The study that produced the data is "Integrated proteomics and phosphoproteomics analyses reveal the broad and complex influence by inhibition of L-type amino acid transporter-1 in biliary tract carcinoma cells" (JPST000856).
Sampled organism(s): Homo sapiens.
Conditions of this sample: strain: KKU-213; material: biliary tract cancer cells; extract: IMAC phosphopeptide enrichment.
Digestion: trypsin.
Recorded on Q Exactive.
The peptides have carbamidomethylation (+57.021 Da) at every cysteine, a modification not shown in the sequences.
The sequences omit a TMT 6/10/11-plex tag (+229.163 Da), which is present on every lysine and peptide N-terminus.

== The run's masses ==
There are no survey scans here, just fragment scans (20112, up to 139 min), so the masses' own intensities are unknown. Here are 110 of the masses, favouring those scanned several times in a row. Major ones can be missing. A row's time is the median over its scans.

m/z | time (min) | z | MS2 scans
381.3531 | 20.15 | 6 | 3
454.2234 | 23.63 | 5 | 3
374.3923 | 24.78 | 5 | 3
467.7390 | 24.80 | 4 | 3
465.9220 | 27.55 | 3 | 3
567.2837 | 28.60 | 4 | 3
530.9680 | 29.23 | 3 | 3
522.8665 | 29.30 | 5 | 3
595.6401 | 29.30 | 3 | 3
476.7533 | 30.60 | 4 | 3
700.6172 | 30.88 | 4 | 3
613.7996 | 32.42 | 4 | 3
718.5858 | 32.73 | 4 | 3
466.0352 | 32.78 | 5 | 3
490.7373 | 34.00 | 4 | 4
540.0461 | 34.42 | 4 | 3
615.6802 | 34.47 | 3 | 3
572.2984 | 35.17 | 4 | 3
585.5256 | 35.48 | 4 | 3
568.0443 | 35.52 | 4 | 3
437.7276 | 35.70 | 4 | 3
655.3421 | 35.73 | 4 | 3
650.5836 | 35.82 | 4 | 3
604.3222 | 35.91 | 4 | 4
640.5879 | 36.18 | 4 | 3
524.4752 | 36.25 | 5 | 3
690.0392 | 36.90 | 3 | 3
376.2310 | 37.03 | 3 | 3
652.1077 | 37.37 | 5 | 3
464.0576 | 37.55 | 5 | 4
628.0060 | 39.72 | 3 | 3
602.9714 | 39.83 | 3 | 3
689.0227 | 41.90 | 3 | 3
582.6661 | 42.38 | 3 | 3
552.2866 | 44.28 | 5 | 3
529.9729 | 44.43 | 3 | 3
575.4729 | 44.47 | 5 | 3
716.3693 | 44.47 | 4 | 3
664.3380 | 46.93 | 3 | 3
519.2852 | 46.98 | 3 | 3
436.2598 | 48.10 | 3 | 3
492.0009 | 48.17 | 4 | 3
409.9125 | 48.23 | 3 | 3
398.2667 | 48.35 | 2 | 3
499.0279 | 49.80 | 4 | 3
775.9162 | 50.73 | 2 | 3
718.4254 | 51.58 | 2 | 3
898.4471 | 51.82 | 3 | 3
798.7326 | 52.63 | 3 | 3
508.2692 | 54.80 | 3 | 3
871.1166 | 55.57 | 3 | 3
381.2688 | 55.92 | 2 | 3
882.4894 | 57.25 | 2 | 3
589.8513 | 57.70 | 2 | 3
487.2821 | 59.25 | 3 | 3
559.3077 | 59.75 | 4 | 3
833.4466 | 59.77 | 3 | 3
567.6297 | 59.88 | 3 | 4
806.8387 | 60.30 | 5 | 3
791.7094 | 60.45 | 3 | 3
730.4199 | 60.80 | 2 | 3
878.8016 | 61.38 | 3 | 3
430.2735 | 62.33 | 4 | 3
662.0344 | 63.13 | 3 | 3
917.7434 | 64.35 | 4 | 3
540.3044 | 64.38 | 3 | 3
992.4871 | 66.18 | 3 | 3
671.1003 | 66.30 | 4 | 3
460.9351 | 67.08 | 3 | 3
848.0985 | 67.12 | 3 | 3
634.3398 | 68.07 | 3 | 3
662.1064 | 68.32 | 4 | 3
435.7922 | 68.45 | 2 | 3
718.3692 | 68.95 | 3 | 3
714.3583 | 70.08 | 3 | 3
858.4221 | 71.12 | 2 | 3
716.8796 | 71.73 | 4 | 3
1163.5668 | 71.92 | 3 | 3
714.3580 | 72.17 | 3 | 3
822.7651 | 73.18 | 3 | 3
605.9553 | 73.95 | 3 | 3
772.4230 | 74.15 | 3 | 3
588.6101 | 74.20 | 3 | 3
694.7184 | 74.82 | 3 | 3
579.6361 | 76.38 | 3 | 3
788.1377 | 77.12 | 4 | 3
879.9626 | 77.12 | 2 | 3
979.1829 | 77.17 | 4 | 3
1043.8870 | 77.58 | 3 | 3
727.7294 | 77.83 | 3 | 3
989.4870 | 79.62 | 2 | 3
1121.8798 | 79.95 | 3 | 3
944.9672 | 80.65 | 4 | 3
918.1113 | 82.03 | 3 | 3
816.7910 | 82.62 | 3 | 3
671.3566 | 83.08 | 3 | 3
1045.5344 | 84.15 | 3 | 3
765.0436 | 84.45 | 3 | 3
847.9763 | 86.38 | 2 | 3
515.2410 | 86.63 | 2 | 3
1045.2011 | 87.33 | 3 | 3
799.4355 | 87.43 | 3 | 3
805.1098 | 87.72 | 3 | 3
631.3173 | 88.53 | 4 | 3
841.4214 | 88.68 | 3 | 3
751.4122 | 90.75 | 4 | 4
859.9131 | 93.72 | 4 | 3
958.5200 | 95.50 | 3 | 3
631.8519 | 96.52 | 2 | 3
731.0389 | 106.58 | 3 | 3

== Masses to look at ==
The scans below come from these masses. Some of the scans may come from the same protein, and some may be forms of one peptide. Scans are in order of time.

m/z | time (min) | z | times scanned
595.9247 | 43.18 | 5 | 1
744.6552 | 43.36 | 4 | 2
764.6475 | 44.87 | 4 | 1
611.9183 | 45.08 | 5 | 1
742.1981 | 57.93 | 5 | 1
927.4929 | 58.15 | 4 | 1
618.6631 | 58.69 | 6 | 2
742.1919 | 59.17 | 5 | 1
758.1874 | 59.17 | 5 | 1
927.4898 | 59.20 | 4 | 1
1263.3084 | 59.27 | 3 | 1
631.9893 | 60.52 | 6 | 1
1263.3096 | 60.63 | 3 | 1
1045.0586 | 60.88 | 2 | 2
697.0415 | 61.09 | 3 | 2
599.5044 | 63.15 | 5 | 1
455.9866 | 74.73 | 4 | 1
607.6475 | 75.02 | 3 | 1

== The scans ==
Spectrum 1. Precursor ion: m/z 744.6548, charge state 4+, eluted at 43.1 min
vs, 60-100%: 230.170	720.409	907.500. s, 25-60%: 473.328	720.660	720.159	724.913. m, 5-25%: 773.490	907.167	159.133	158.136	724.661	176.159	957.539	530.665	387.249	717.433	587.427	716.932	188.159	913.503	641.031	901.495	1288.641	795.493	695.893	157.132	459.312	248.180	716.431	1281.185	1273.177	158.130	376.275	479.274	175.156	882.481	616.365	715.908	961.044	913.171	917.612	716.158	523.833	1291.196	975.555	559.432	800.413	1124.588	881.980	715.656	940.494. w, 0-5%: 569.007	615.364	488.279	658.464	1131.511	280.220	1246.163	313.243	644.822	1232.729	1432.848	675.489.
Annotation:
- y1+, 376.28
- y2+, 473.33
- y4+, 917.61
- y4++, 459.31
- y5++, 523.83
- y7+, 1232.73
- y8++, 795.49
- y8+++, 530.67
- y9+++, 569.01
- y11++, 961.04
- y11+++, 641.03
- b1+, 587.43
- b2+, 658.46
- b3+, 773.49
- b3++, 387.25
- b4+, 940.49
- b5-H3PO4+, 957.54
- b5-H3PO4++, 479.27
- b8-H3PO4+, 1288.64
- b8-H3PO4++, 644.82
- a1+, 559.43
- p-H3PO4++++, 720.16
- cleaved tag, 230.17
- p-H3PO4++++ isotope, 720.41
- p-H3PO4++++ 2nd isotope, 720.66
Assignment: KADS(ph)DSEDKGEESKPK
Confidence: likely
Next best: KADSDS(ph)EDKGEESKPK, unlikely
These differ only in where the modification sits.
From: Chromobox protein homolog 1 (CBX1, P83916)

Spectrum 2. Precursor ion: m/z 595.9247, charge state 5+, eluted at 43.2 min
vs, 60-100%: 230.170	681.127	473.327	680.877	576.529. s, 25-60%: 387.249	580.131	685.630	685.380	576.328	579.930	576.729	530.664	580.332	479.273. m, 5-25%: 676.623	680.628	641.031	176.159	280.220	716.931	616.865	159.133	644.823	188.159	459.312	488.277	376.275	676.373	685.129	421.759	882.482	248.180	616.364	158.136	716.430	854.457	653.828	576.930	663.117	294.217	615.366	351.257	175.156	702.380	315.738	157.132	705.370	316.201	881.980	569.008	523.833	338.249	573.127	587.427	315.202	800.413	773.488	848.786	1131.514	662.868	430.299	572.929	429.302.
Annotation:
- y1+, 376.28
- y2+, 473.33
- y4++, 459.31
- y5++, 523.83
- y7++, 616.87
- y8+++, 530.66
- y9+++, 569.01
- y11+++, 641.03
- b1+, 587.43
- b1++, 294.22
- b3+, 773.49
- b3++, 387.25
- b4-H3PO4++, 421.76
- b5-H3PO4++, 479.27
- b8-H3PO4++, 644.82
- p-H3PO4^5, 576.33
- cleaved tag, 230.17
- p-H3PO4^5 isotope, 576.53
- p-H3PO4^5 2nd isotope, 576.73
- p-H3PO4^5 3rd isotope, 576.93
Assignment: KADS(ph)DSEDKGEESKPK
Confidence: probable
From: Chromobox protein homolog 1 (CBX1, P83916)

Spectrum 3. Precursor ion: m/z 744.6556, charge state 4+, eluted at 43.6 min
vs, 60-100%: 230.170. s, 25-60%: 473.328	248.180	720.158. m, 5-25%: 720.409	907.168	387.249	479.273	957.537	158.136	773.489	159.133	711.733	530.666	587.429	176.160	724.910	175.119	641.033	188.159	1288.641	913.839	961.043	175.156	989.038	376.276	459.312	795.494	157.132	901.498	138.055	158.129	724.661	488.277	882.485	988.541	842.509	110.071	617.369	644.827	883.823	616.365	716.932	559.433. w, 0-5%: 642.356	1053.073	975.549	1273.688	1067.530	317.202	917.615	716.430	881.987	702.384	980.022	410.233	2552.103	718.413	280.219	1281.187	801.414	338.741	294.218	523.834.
Same neutral mass as scan 2, in a different charge state and at about the same time. Shared peaks include scan 2's b3+, b3++, y1+, y2+, y4++, y5++, y8+++ and y11+++.
Annotation:
- y1+, 376.28
- y2+, 473.33
- y4+, 917.62
- y4++, 459.31
- y5++, 523.83
- y8++, 795.49
- y8+++, 530.67
- y11++, 961.04
- y11+++, 641.03
- b1+, 587.43
- b1++, 294.22
- b3+, 773.49
- b3++, 387.25
- y13-H3PO4++, 1053.07
- b4-H3PO4+, 842.51
- b5-H3PO4+, 957.54
- b5-H3PO4++, 479.27
- b8-H3PO4+, 1288.64
- b8-H3PO4++, 644.83
- a1+, 559.43
- p-H3PO4++++, 720.16
- cleaved tag, 230.17
- p-H3PO4++++ isotope, 720.41
Assignment: KADS(ph)DSEDKGEESKPK
Confidence: likely
Next best: KADSDS(ph)EDKGEESKPK, unlikely
These differ only in where the modification sits.
From: Chromobox protein homolog 1 (CBX1, P83916)

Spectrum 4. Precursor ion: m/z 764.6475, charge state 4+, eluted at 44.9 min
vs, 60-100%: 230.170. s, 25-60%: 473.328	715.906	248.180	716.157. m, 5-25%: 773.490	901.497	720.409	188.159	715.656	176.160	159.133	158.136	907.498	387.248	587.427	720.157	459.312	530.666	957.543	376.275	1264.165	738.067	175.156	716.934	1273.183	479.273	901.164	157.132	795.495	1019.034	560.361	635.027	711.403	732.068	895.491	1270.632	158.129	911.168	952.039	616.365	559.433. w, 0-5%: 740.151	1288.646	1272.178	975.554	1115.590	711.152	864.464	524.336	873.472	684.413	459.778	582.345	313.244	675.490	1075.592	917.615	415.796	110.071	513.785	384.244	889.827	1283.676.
Compared with scan 2, the neutral mass is about 79.97 Da heavier. The peaks in common include that scan's b1+, b3+, b3++, y1+, y2+, y4++ and y8+++.
Annotation:
- y1+, 376.28
- y2+, 473.33
- y3++, 415.80
- y4+, 917.62
- y4++, 459.31
- y8++, 795.50
- y8+++, 530.67
- b1+, 587.43
- b3+, 773.49
- b3++, 387.25
- y11-H3PO4++, 952.04
- b5-H3PO4+, 957.54
- b5-H3PO4++, 479.27
- a1+, 559.43
- p-H3PO4++++, 740.15
- cleaved tag, 230.17
Assignment: KADS(ph)DS(ph)EDKGEESKPK
Confidence: confident
From: Chromobox protein homolog 1 (CBX1, P83916)

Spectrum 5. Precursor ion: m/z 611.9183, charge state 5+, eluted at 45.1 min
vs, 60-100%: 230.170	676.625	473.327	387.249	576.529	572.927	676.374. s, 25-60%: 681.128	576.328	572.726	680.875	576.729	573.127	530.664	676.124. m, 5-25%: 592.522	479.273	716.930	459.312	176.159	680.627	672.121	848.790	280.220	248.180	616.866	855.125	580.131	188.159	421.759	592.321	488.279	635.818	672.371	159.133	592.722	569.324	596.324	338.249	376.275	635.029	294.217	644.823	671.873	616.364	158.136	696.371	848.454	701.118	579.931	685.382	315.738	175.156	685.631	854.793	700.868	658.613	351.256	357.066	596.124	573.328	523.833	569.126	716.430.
Same neutral mass as scan 4, in a different charge state and at about the same time. The peaks in common include scan 4's b3++, y1+, y2+, y4++ and y8+++.
Annotation:
- y1+, 376.28
- y2+, 473.33
- y4++, 459.31
- y5++, 523.83
- y7++, 616.87
- y8+++, 530.66
- b1++, 294.22
- b3++, 387.25
- b4-H3PO4++, 421.76
- b5-H3PO4++, 479.27
- p-H3PO4^5, 592.32
- cleaved tag, 230.17
- p-H3PO4^5 isotope, 592.52
- p-H3PO4^5 2nd isotope, 592.72
Assignment: KADS(ph)DS(ph)EDKGEESKPK
Confidence: probable
Next best: KADS(ph)DSEDKGEES(ph)KPK, unlikely
These differ only in where the modification sits.
From: Chromobox protein homolog 1 (CBX1, P83916)

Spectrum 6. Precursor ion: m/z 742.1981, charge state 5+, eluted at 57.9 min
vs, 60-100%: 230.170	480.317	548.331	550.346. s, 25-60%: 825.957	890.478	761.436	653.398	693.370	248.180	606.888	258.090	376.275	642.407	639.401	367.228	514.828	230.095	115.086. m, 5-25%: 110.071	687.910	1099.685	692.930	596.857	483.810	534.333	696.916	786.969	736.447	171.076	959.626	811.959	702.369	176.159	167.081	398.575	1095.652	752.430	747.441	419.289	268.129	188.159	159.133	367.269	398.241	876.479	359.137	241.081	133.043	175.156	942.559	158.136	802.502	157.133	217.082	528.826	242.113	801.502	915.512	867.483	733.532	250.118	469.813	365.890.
Annotation:
- y1+, 376.28
- y2+, 733.53
- y2++, 367.27
- y4+, 959.63
- b1+, 367.23
- b2+, 480.32
- b3++, 419.29
- b4++, 483.81
- b5+, 1095.65
- b5++, 548.33
- b5+++, 365.89
- b6++, 596.86
- b6+++, 398.24
- b7++, 653.40
- b8++, 696.92
- b9++, 761.44
- b10++, 825.96
- b11++, 890.48
- y5-H3PO4++, 514.83
- y6-H3PO4+, 1099.69
- y6-H3PO4++, 550.35
- y7-H3PO4++, 606.89
- y8-H3PO4++, 642.41
- y9-H3PO4++, 692.93
- y10-H3PO4++, 736.45
- y11-H3PO4++, 786.97
- y13-H3PO4++, 915.51
- b8-H2O++, 687.91
- b9-H2O++, 752.43
- SE internal, 217.08
- PC-CO internal, 230.10
- PC internal, 258.09
- PCT internal, 359.14
- imm(H), 110.07
- imm(C(cam)), 133.04
- cleaved tag, 230.17
- b6+++ isotope, 398.58
Assignment: HIKEEPLSEEEPCTSTAIAS(ph)PEKK
Confidence: confident
From: Nucleolar protein 58 (NOP58, Q9Y2X3)

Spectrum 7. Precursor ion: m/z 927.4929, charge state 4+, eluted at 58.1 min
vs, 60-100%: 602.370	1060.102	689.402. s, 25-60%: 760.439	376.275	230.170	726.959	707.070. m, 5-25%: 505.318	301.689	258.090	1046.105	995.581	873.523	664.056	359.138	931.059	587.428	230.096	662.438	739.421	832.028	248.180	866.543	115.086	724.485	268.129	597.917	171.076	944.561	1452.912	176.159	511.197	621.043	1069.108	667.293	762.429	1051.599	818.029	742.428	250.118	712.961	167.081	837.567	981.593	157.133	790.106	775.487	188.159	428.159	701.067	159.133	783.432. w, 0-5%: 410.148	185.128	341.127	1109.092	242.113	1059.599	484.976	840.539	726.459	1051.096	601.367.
Annotation:
- y1+, 376.28
- y2+, 505.32
- y3+, 602.37
- y3++, 301.69
- y4+, 689.40
- y5+, 760.44
- y6+, 873.52
- y7+, 944.56
- b1+, 587.43
- b2+, 724.49
- b3+, 837.57
- b4++, 597.92
- b5++, 662.44
- b6+, 1452.91
- b6++, 726.96
- b6+++, 484.98
- b7++, 775.49
- b8++, 832.03
- b12++, 1109.09
- y5-H2O+, 742.43
- b9-H3PO4++, 866.54
- b10-H3PO4++, 931.06
- b11-H3PO4++, 995.58
- b12-H3PO4++, 1060.10
- AI-CO internal, 157.13
- AI internal, 185.13
- PC-CO internal, 230.10
- PC internal, 258.09
- PCT-H2O internal, 341.13
- PCT internal, 359.14
- cleaved tag, 230.17
Assignment: KHIKEEPLS(ph)EEEPCTSTAIASPEK
Confidence: confident
From: Nucleolar protein 58 (NOP58, Q9Y2X3)

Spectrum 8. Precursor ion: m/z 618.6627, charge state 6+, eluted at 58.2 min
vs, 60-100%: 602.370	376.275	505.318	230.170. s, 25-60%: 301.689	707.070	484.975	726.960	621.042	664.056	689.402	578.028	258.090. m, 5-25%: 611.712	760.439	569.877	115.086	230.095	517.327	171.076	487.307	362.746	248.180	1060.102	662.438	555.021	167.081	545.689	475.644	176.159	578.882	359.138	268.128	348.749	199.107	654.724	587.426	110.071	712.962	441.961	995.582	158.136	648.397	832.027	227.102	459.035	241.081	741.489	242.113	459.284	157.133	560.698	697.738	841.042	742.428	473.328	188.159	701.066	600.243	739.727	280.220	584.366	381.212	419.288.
Same neutral mass as scan 7, in a different charge state and at about the same time. Recurring here: that scan's b6+++, b8++, y1+, y2+, y3+, y3++, y4+ and y5+.
Annotation:
- y1+, 376.28
- y2+, 505.32
- y3+, 602.37
- y3++, 301.69
- y4+, 689.40
- y5+, 760.44
- b1+, 587.43
- b2++, 362.75
- b3++, 419.29
- b5++, 662.44
- b5+++, 441.96
- b6++, 726.96
- b6+++, 484.98
- b7+++, 517.33
- b8++, 832.03
- b8+++, 555.02
- b12+++, 739.73
- y2-H2O+, 487.31
- y5-H2O+, 742.43
- b11-H3PO4++, 995.58
- b12-H3PO4++, 1060.10
- EP-CO internal, 199.11
- EP internal, 227.10
- PC-CO internal, 230.10
- PC internal, 258.09
- PCT internal, 359.14
- imm(H), 110.07
- cleaved tag, 230.17
Assignment: KHIKEEPLS(ph)EEEPCTSTAIASPEK
Confidence: confident
From: Nucleolar protein 58 (NOP58, Q9Y2X3)

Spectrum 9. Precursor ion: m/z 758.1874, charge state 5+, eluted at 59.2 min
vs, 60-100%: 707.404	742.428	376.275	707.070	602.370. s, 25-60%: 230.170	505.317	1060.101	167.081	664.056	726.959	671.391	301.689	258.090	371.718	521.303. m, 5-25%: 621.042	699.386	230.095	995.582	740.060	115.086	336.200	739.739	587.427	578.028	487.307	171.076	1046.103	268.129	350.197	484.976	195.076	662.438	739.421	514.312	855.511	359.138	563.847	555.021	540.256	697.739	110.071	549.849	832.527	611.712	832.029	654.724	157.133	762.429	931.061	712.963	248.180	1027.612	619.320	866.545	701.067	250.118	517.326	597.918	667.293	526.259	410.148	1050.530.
Relative to scan 7, this peptide measures about 79.96 Da heavier. The peaks in common include that scan's b5++, b6++, b6+++, b8++, y1+, y2+, y3+ and y3++.
Annotation:
- y1+, 376.28
- y2+, 505.32
- y3+, 602.37
- y3++, 301.69
- b1+, 587.43
- b4++, 597.92
- b5++, 662.44
- b6++, 726.96
- b6+++, 484.98
- b7+++, 517.33
- b8++, 832.03
- b8+++, 555.02
- y2-H2O+, 487.31
- y4-H3PO4+, 671.39
- y4-H3PO4++, 336.20
- y5-H3PO4+, 742.43
- y5-H3PO4++, 371.72
- y6-H3PO4+, 855.51
- b9-H3PO4++, 866.55
- b10-H3PO4++, 931.06
- b11-H3PO4++, 995.58
- b12-H3PO4++, 1060.10
- PC-CO internal, 230.10
- PC internal, 258.09
- PCT internal, 359.14
- imm(H), 110.07
- cleaved tag, 230.17
- b8++ isotope, 832.53
Assignment: KHIKEEPLS(ph)EEEPCTSTAIAS(ph)PEK
Confidence: confident
From: Nucleolar protein 58 (NOP58, Q9Y2X3)

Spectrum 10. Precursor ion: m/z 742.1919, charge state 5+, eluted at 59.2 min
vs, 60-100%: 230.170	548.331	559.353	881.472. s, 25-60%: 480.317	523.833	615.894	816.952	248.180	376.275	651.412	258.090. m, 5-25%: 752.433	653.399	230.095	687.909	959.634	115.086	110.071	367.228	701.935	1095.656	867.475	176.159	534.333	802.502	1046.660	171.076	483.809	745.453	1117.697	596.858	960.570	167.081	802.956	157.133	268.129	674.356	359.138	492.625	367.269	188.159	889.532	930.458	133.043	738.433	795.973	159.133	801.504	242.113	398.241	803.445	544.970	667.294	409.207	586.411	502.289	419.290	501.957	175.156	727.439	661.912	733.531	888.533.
The same precursor as scan 6. A modification may sit on another residue here, which would move the fragments between the two sites. The peaks in common include that scan's b5++, b6++, b6+++, b7++, y1+, y2+, y2++ and y4+.
Annotation:
- y1+, 376.28
- y2+, 733.53
- y2++, 367.27
- y4+, 959.63
- y5+, 1046.66
- y5++, 523.83
- y6+, 1117.70
- y6++, 559.35
- y7++, 615.89
- y8++, 651.41
- y9++, 701.94
- y10++, 745.45
- y11++, 795.97
- b1+, 367.23
- b2+, 480.32
- b3++, 419.29
- b4++, 483.81
- b5+, 1095.66
- b5++, 548.33
- b6++, 596.86
- b6+++, 398.24
- b7++, 653.40
- b11++, 930.46
- y12-NH3++, 867.48
- b8-H3PO4++, 687.91
- b9-H3PO4++, 752.43
- b10-H3PO4++, 816.95
- b11-H3PO4++, 881.47
- PC-CO internal, 230.10
- PC internal, 258.09
- PCT internal, 359.14
- imm(H), 110.07
- imm(C(cam)), 133.04
- cleaved tag, 230.17
Assignment: HIKEEPLS(ph)EEEPCTSTAIASPEKK
Confidence: confident
From: Nucleolar protein 58 (NOP58, Q9Y2X3)

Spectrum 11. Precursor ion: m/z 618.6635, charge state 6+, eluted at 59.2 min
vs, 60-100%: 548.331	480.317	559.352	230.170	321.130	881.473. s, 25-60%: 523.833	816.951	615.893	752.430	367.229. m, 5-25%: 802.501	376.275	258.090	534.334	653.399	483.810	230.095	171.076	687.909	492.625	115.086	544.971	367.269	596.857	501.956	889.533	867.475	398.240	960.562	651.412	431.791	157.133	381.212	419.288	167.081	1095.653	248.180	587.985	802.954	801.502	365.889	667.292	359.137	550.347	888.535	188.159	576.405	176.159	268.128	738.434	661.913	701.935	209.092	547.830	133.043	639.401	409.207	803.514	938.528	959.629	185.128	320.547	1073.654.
Same neutral mass as scan 10, at another charge and at about the same time. Shared peaks include scan 10's y1+, y2++, y4+, y5++, y6++, y7++, y8++ and y9++.
Annotation:
- y1+, 376.28
- y2++, 367.27
- y3++, 431.79
- y4+, 959.63
- y4+++, 320.55
- y5++, 523.83
- y6++, 559.35
- y7++, 615.89
- y8++, 651.41
- y9++, 701.94
- b1+, 367.23
- b2+, 480.32
- b3++, 419.29
- b4++, 483.81
- b5+, 1095.65
- b5++, 548.33
- b5+++, 365.89
- b6++, 596.86
- b6+++, 398.24
- b7++, 653.40
- y6-H2O++, 550.35
- y12-NH3++, 867.48
- b8-H3PO4++, 687.91
- b9-H3PO4++, 752.43
- b10-H3PO4++, 816.95
- b11-H3PO4++, 881.47
- AI-CO internal, 157.13
- AI internal, 185.13
- PC-CO internal, 230.10
- PC internal, 258.09
- PCT internal, 359.14
- imm(C(cam)), 133.04
- cleaved tag, 230.17
Assignment: HIKEEPLS(ph)EEEPCTSTAIASPEKK
Confidence: confident
From: Nucleolar protein 58 (NOP58, Q9Y2X3)

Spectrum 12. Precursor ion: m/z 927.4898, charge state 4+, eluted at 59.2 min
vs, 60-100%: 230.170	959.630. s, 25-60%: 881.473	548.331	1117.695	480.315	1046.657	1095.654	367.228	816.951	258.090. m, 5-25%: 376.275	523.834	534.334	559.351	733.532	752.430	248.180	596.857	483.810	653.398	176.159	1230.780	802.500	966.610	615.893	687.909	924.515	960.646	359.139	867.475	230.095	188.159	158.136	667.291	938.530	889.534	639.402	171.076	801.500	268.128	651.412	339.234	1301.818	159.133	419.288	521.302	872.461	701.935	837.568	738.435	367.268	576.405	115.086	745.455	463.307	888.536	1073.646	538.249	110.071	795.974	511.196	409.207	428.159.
The same neutral mass as scan 10, at another charge and at about the same time. The peaks in common include that scan's y5++, y6+, y6++, y7++, y8++, y9++, y10++ and y11++.
Annotation:
- y1+, 376.28
- y2+, 733.53
- y2++, 367.27
- y4+, 959.63
- y5+, 1046.66
- y5++, 523.83
- y6+, 1117.70
- y6++, 559.35
- y7+, 1230.78
- y7++, 615.89
- y8+, 1301.82
- y8++, 651.41
- y9++, 701.94
- y10++, 745.46
- y11++, 795.97
- y13++, 924.52
- b1+, 367.23
- b2+, 480.32
- b3+, 837.57
- b3++, 419.29
- b4+, 966.61
- b4++, 483.81
- b5+, 1095.65
- b5++, 548.33
- b6++, 596.86
- b7++, 653.40
- y12-NH3++, 867.48
- b8-H3PO4++, 687.91
- b9-H3PO4++, 752.43
- b10-H3PO4++, 816.95
- b11-H3PO4++, 881.47
- a1+, 339.23
- PC-CO internal, 230.10
- PC internal, 258.09
- PCT internal, 359.14
- imm(H), 110.07
- cleaved tag, 230.17
Assignment: HIKEEPLS(ph)EEEPCTSTAIASPEKK
Confidence: confident
From: Nucleolar protein 58 (NOP58, Q9Y2X3)

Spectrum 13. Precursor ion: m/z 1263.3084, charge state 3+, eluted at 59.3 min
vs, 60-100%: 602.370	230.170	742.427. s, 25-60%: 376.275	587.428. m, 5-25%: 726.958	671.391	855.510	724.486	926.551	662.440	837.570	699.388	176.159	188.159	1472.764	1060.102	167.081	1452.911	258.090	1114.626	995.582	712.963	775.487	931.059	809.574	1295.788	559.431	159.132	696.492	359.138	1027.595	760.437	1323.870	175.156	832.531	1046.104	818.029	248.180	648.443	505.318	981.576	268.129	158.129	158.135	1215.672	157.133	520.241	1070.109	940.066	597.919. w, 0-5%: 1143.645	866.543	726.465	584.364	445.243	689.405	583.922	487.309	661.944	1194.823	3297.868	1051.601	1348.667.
Annotation:
- y1+, 376.28
- y2+, 505.32
- y3+, 602.37
- b1+, 587.43
- b2+, 724.49
- b3+, 837.57
- b4+, 1194.82
- b4++, 597.92
- b5+, 1323.87
- b5++, 662.44
- b6+, 1452.91
- b6++, 726.96
- b7++, 775.49
- y2-H2O+, 487.31
- y3-H2O+, 584.36
- y4-H3PO4+, 671.39
- y5-H3PO4+, 742.43
- y6-H3PO4+, 855.51
- y7-H3PO4+, 926.55
- y8-H3PO4+, 1027.60
- y9-H3PO4+, 1114.63
- y10-H3PO4+, 1215.67
- y12-H3PO4+, 1472.76
- b9-H3PO4++, 866.54
- b10-H3PO4++, 931.06
- b11-H3PO4++, 995.58
- b12-H3PO4++, 1060.10
- a1+, 559.43
- a2+, 696.49
- a3+, 809.57
- PC internal, 258.09
- PCT internal, 359.14
- cleaved tag, 230.17
Assignment: KHIKEEPLS(ph)EEEPCTSTAIAS(ph)PEK via the M+1 peak
Confidence: confident
From: Nucleolar protein 58 (NOP58, Q9Y2X3)

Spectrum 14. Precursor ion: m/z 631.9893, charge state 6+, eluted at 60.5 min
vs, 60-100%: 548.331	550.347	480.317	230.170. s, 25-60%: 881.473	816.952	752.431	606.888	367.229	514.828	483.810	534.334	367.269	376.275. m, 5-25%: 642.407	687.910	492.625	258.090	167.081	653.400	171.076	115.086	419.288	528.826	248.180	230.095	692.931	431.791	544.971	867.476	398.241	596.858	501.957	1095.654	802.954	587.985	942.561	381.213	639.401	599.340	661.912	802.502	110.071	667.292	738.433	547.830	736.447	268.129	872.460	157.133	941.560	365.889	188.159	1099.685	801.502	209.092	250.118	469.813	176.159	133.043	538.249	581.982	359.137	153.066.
Against scan 6, this peptide measures about 79.94 Da heavier. Shared peaks include that scan's b5+, b5++, b5+++, b6++, b6+++, b7++, y1+ and y2++.
Annotation:
- y1+, 376.28
- y2++, 367.27
- y3++, 431.79
- y6++, 599.34
- b1+, 367.23
- b2+, 480.32
- b3++, 419.29
- b4++, 483.81
- b5+, 1095.65
- b5++, 548.33
- b5+++, 365.89
- b6++, 596.86
- b6+++, 398.24
- b7++, 653.40
- y5-H3PO4++, 514.83
- y6-H3PO4+, 1099.69
- y6-H3PO4++, 550.35
- y7-H3PO4++, 606.89
- y8-H3PO4++, 642.41
- y9-H3PO4++, 692.93
- y10-H3PO4++, 736.45
- b8-H3PO4++, 687.91
- b9-H3PO4++, 752.43
- b10-H3PO4++, 816.95
- b11-H3PO4++, 881.47
- PC-CO internal, 230.10
- PC internal, 258.09
- PCT internal, 359.14
- imm(H), 110.07
- imm(C(cam)), 133.04
- cleaved tag, 230.17
Assignment: HIKEEPLS(ph)EEEPCTSTAIAS(ph)PEKK
Confidence: confident
From: Nucleolar protein 58 (NOP58, Q9Y2X3)

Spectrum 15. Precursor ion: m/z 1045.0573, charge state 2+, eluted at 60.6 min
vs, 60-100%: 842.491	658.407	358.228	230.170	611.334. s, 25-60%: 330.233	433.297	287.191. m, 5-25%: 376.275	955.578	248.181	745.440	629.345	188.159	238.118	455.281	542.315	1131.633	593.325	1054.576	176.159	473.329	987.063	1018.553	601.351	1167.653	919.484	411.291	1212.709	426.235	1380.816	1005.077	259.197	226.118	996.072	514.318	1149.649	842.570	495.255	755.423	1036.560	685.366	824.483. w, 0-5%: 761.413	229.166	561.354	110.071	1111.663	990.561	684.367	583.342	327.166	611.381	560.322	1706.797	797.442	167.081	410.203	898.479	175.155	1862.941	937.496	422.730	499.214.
Annotation:
- y1+, 376.28
- y2+, 433.30
- y3+, 561.35
- y4+, 658.41
- y5+, 745.44
- y6+, 842.49
- y7+, 955.58
- y9+, 1111.66
- y10+, 1212.71
- b1+, 287.19
- b2+, 358.23
- b3+, 455.28
- b4+, 542.32
- y6-H2O+, 824.48
- b5-H3PO4+, 611.33
- b9-H3PO4+, 937.50
- b11-H3PO4+, 1149.65
- a1+, 259.20
- a2+, 330.23
- a4+, 514.32
- p-H3PO4++, 996.07
- PQ internal, 226.12
- PATG internal, 327.17
- PSPQ internal, 410.20
- PATGV internal, 426.24
- cleaved tag, 230.17
Assignment: GAPSS(ph)PATGVLPSPQGK
Confidence: likely
Next best: GAPSSPAT(ph)GVLPSPQGK, unlikely
These differ only in where the modification sits.
From: Nucleoporin NUP188 (NUP188, Q5SRE5)

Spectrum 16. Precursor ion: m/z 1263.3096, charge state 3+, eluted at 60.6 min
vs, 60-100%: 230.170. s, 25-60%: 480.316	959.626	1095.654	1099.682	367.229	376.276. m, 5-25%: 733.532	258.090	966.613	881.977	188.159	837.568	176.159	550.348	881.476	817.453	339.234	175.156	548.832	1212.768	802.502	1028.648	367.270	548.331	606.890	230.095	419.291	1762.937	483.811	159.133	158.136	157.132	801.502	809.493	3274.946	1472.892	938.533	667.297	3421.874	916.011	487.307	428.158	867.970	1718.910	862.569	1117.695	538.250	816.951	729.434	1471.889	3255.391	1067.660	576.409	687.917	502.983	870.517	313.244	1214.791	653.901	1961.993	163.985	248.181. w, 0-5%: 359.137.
Annotation:
- y1+, 376.28
- y2+, 733.53
- y2++, 367.27
- y3+, 862.57
- y4+, 959.63
- b1+, 367.23
- b2+, 480.32
- b3+, 837.57
- b3++, 419.29
- b4+, 966.61
- b4++, 483.81
- b5+, 1095.65
- b5++, 548.33
- y5-H3PO4+, 1028.65
- y6-H3PO4+, 1099.68
- y6-H3PO4++, 550.35
- y7-H3PO4+, 1212.77
- y7-H3PO4++, 606.89
- y10-H3PO4+, 1471.89
- b8-H3PO4++, 687.92
- b10-H3PO4++, 816.95
- b11-H3PO4++, 881.48
- a1+, 339.23
- a5+, 1067.66
- PC-CO internal, 230.10
- PC internal, 258.09
- PCT internal, 359.14
- KE internal, 487.31
- IKEE internal, 729.43
- cleaved tag, 230.17
- b5++ isotope, 548.83
- b10-H3PO4++ isotope, 817.45
- b11-H3PO4++ isotope, 881.98
- y10-H3PO4+ isotope, 1472.89
Assignment: HIKEEPLS(ph)EEEPCTSTAIAS(ph)PEKK via the M+1 peak
Confidence: confident
From: Nucleolar protein 58 (NOP58, Q9Y2X3)

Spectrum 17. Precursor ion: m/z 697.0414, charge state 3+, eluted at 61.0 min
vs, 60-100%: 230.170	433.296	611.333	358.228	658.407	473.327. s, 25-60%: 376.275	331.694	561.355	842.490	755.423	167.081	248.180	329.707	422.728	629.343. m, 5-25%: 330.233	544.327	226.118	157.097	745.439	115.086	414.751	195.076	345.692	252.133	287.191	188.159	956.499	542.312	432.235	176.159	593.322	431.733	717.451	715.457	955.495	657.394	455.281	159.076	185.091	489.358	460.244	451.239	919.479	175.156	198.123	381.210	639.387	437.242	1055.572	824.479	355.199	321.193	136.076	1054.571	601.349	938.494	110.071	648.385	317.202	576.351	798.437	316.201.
Annotation:
- y1+, 376.28
- y2+, 433.30
- y3+, 561.36
- y4+, 658.41
- y4++, 329.71
- y5+, 745.44
- y6+, 842.49
- b1+, 287.19
- b2+, 358.23
- b3+, 455.28
- b4+, 542.31
- b5+, 629.34
- y3-NH3+, 544.33
- y4-NH3++, 321.19
- y6-H2O+, 824.48
- b5-H2O+, 611.33
- a2+, 330.23
- a5+, 601.35
- GV internal, 157.10
- PS-H2O internal, 167.08
- PS internal, 185.09
- PQ-CO internal, 198.12
- PQ internal, 226.12
- cleaved tag, 230.17
Assignment: GAPSSPAT(ph)GVLPSPQGK
Confidence: likely
Next best: GAPSS(ph)PATGVLPSPQGK, unlikely
These differ only in where the modification sits.
From: Nucleoporin NUP188 (NUP188, Q5SRE5)

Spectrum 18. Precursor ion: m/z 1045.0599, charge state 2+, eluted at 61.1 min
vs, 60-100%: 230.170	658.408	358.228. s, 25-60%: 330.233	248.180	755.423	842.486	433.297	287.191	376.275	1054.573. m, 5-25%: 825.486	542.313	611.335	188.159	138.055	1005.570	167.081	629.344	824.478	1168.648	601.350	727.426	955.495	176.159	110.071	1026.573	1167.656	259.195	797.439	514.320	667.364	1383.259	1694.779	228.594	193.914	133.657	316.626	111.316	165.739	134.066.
Annotation:
- y1+, 376.28
- y2+, 433.30
- y4+, 658.41
- b1+, 287.19
- b2+, 358.23
- b4+, 542.31
- b5+, 629.34
- b7+, 797.44
- b9+, 955.50
- b10+, 1054.57
- b11+, 1167.66
- y5-H3PO4+, 727.43
- y6-H3PO4+, 824.48
- b5-H2O+, 611.34
- a1+, 259.20
- a2+, 330.23
- a4+, 514.32
- a5+, 601.35
- a10+, 1026.57
- cleaved tag, 230.17
Assignment: GAPSSPATGVLPS(ph)PQGK
Confidence: confident
From: Nucleoporin NUP188 (NUP188, Q5SRE5)

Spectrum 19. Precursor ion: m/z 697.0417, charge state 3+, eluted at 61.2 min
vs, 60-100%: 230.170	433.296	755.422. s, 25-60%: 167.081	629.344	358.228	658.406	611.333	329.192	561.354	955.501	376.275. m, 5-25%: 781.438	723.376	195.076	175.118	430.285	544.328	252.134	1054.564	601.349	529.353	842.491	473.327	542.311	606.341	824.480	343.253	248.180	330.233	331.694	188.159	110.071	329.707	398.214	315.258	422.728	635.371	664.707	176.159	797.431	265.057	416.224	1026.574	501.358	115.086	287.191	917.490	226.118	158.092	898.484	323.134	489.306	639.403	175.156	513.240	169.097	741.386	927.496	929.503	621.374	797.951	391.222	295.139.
The same neutral mass as scan 18, at another charge and at about the same time. Recurring here: scan 18's b4+, b5+, b7+, b9+, b10+, y1+, y2+ and y4+.
Annotation:
- y1+, 376.28
- y2+, 433.30
- y3+, 561.35
- y4+, 658.41
- y4++, 329.71
- b1+, 287.19
- b2+, 358.23
- b4+, 542.31
- b5+, 629.34
- b7+, 797.43
- b8+, 898.48
- b9+, 955.50
- b10+, 1054.56
- y3-NH3+, 544.33
- y6-H3PO4+, 824.48
- b5-H2O+, 611.33
- a2+, 330.23
- a5+, 601.35
- a10+, 1026.57
- cleaved tag, 230.17
Assignment: GAPSSPATGVLPS(ph)PQGK
Confidence: confident
From: Nucleoporin NUP188 (NUP188, Q5SRE5)

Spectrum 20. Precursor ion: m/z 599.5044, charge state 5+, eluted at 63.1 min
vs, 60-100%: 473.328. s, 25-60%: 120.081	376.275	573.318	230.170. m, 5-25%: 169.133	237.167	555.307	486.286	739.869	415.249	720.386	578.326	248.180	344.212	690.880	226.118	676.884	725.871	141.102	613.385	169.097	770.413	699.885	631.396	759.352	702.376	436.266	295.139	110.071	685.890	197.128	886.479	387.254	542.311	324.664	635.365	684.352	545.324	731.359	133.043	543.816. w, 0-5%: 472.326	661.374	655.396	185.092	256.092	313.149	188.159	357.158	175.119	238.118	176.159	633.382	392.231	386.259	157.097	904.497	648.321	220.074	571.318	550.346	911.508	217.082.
Annotation:
- y1+, 376.28
- y2+, 473.33
- y2++, 237.17
- y4+, 631.40
- y7+, 904.50
- b1+, 344.21
- b2+, 415.25
- b3+, 486.29
- b4+, 573.32
- b5+, 720.39
- b8++, 543.82
- b11++, 739.87
- y4-H2O+, 613.39
- y7-H2O+, 886.48
- b4-H2O+, 555.31
- b5-H2O+, 702.38
- b9-H3PO4++, 578.33
- b11-H3PO4++, 690.88
- b11-NH3++, 731.36
- a2+, 387.25
- a4+, 545.32
- PA-CO internal, 141.10
- SP-CO internal, 157.10
- PA internal, 169.10
- PV-CO internal, 169.13
- SP internal, 185.09
- PV internal, 197.13
- SE internal, 217.08
- PQ internal, 226.12
- SPAG internal, 313.15
- PVC internal, 357.16
- PLRS(ph)PQ internal, 759.35
- imm(F), 120.08
- imm(C(cam)), 133.04
- cleaved tag, 230.17
Assignment: NAASFPLRS(ph)PQPVCSPAGSEGTPK
Confidence: confident
From: Nipped-B-like protein (NIPBL, Q6KC79)

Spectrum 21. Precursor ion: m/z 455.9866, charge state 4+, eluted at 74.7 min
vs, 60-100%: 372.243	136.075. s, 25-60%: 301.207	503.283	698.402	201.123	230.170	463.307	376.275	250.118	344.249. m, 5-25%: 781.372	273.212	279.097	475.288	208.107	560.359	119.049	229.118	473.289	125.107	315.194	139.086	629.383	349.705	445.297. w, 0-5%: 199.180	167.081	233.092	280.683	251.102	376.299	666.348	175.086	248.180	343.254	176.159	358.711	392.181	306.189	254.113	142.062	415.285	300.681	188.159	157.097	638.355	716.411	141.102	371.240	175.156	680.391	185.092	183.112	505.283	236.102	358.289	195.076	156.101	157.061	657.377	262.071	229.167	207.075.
Annotation:
- y1+, 376.28
- y2+, 463.31
- y3+, 560.36
- y3++, 280.68
- b1+, 301.21
- b2+, 372.24
- b3+, 503.28
- b4+, 666.35
- b5+, 781.37
- y2-H2O+, 445.30
- y4-H3PO4+, 629.38
- y4-H3PO4++, 315.19
- y5-H3PO4+, 716.41
- y5-H3PO4++, 358.71
- a1+, 273.21
- a2+, 344.25
- a3+, 475.29
- a4+, 638.36
- PS-CO internal, 157.10
- PS-H2O internal, 167.08
- IS-H2O internal, 183.11
- PS internal, 185.09
- IS internal, 201.12
- DI internal, 229.12
- YD-CO internal, 251.10
- YD internal, 279.10
- YDI internal, 392.18
- imm(Y), 136.08
- cleaved tag, 230.17
Assignment: AAMYDIISS(ph)PSK
Confidence: confident
From: Nipped-B-like protein (NIPBL, Q6KC79)

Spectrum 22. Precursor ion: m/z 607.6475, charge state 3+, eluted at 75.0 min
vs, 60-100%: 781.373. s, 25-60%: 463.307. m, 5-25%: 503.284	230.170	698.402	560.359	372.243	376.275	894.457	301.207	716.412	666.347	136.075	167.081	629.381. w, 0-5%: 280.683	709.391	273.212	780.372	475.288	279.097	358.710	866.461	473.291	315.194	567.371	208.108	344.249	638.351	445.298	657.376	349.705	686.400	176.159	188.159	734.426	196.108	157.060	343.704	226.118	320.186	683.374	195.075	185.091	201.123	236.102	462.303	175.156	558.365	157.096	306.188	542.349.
Same neutral mass as scan 21, at another charge and at about the same time. Recurring here: scan 21's b2+, b3+, b4+, b5+, y1+, y2+, y3+ and y3++.
Annotation:
- y1+, 376.28
- y2+, 463.31
- y3+, 560.36
- y3++, 280.68
- b1+, 301.21
- b2+, 372.24
- b3+, 503.28
- b4+, 666.35
- b5+, 781.37
- b6+, 894.46
- y2-H2O+, 445.30
- y3-H2O+, 542.35
- y4-H3PO4+, 629.38
- y4-H3PO4++, 315.19
- y5-H3PO4+, 716.41
- y5-H3PO4++, 358.71
- a1+, 273.21
- a2+, 344.25
- a3+, 475.29
- a4+, 638.35
- a6+, 866.46
- PS-CO internal, 157.10
- PS-H2O internal, 167.08
- PS internal, 185.09
- IS internal, 201.12
- YD internal, 279.10
- imm(Y), 136.08
- cleaved tag, 230.17
Assignment: AAMYDIISS(ph)PSK
Confidence: confident
From: Nipped-B-like protein (NIPBL, Q6KC79)

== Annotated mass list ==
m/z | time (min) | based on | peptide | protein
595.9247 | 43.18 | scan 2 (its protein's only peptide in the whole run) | KADS(ph)DSEDKGEESKPK | CBX1 (rests on one peptide)
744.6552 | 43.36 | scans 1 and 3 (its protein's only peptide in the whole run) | KADS(ph)DSEDKGEESKPK (site uncertain) | CBX1 (rests on one peptide)
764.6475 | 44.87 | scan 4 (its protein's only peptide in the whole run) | KADS(ph)DS(ph)EDKGEESKPK | CBX1 (rests on one peptide)
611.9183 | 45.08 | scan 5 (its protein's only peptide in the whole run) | KADS(ph)DS(ph)EDKGEESKPK (site uncertain) | CBX1 (rests on one peptide)
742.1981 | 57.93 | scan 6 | HIKEEPLSEEEPCTSTAIAS(ph)PEKK | NOP58
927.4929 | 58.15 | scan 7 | KHIKEEPLS(ph)EEEPCTSTAIASPEK | NOP58
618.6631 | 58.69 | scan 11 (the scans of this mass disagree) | HIKEEPLS(ph)EEEPCTSTAIASPEKK | NOP58
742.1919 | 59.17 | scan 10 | HIKEEPLS(ph)EEEPCTSTAIASPEKK | NOP58
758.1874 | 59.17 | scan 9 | KHIKEEPLS(ph)EEEPCTSTAIAS(ph)PEK | NOP58
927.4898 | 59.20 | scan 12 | HIKEEPLS(ph)EEEPCTSTAIASPEKK | NOP58
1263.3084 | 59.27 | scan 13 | KHIKEEPLS(ph)EEEPCTSTAIAS(ph)PEK via the M+1 peak | NOP58
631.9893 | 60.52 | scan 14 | HIKEEPLS(ph)EEEPCTSTAIAS(ph)PEKK | NOP58
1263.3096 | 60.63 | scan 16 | HIKEEPLS(ph)EEEPCTSTAIAS(ph)PEKK via the M+1 peak | NOP58
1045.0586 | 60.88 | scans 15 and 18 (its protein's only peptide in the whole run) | GAPSSPATGVLPS(ph)PQGK | NUP188 (rests on one peptide)
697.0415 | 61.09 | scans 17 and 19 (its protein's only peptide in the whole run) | GAPSSPATGVLPS(ph)PQGK | NUP188 (rests on one peptide)
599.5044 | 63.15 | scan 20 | NAASFPLRS(ph)PQPVCSPAGSEGTPK | NIPBL
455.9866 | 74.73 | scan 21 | AAMYDIISS(ph)PSK | NIPBL
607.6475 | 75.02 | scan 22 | AAMYDIISS(ph)PSK | NIPBL

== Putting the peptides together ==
- Scans 6, 7, 8, 9, 10, 11, 12, 13, 14 and 16: 2 peptides of Nucleolar protein 58 (NOP58, Q9Y2X3). These scans cover residues 494-518 of its 529 residues.
- Scans 20, 21 and 22: 2 peptides of Nipped-B-like protein (NIPBL, Q6KC79). These scans cover residues 266-289 and 342-353 of its 2804 residues.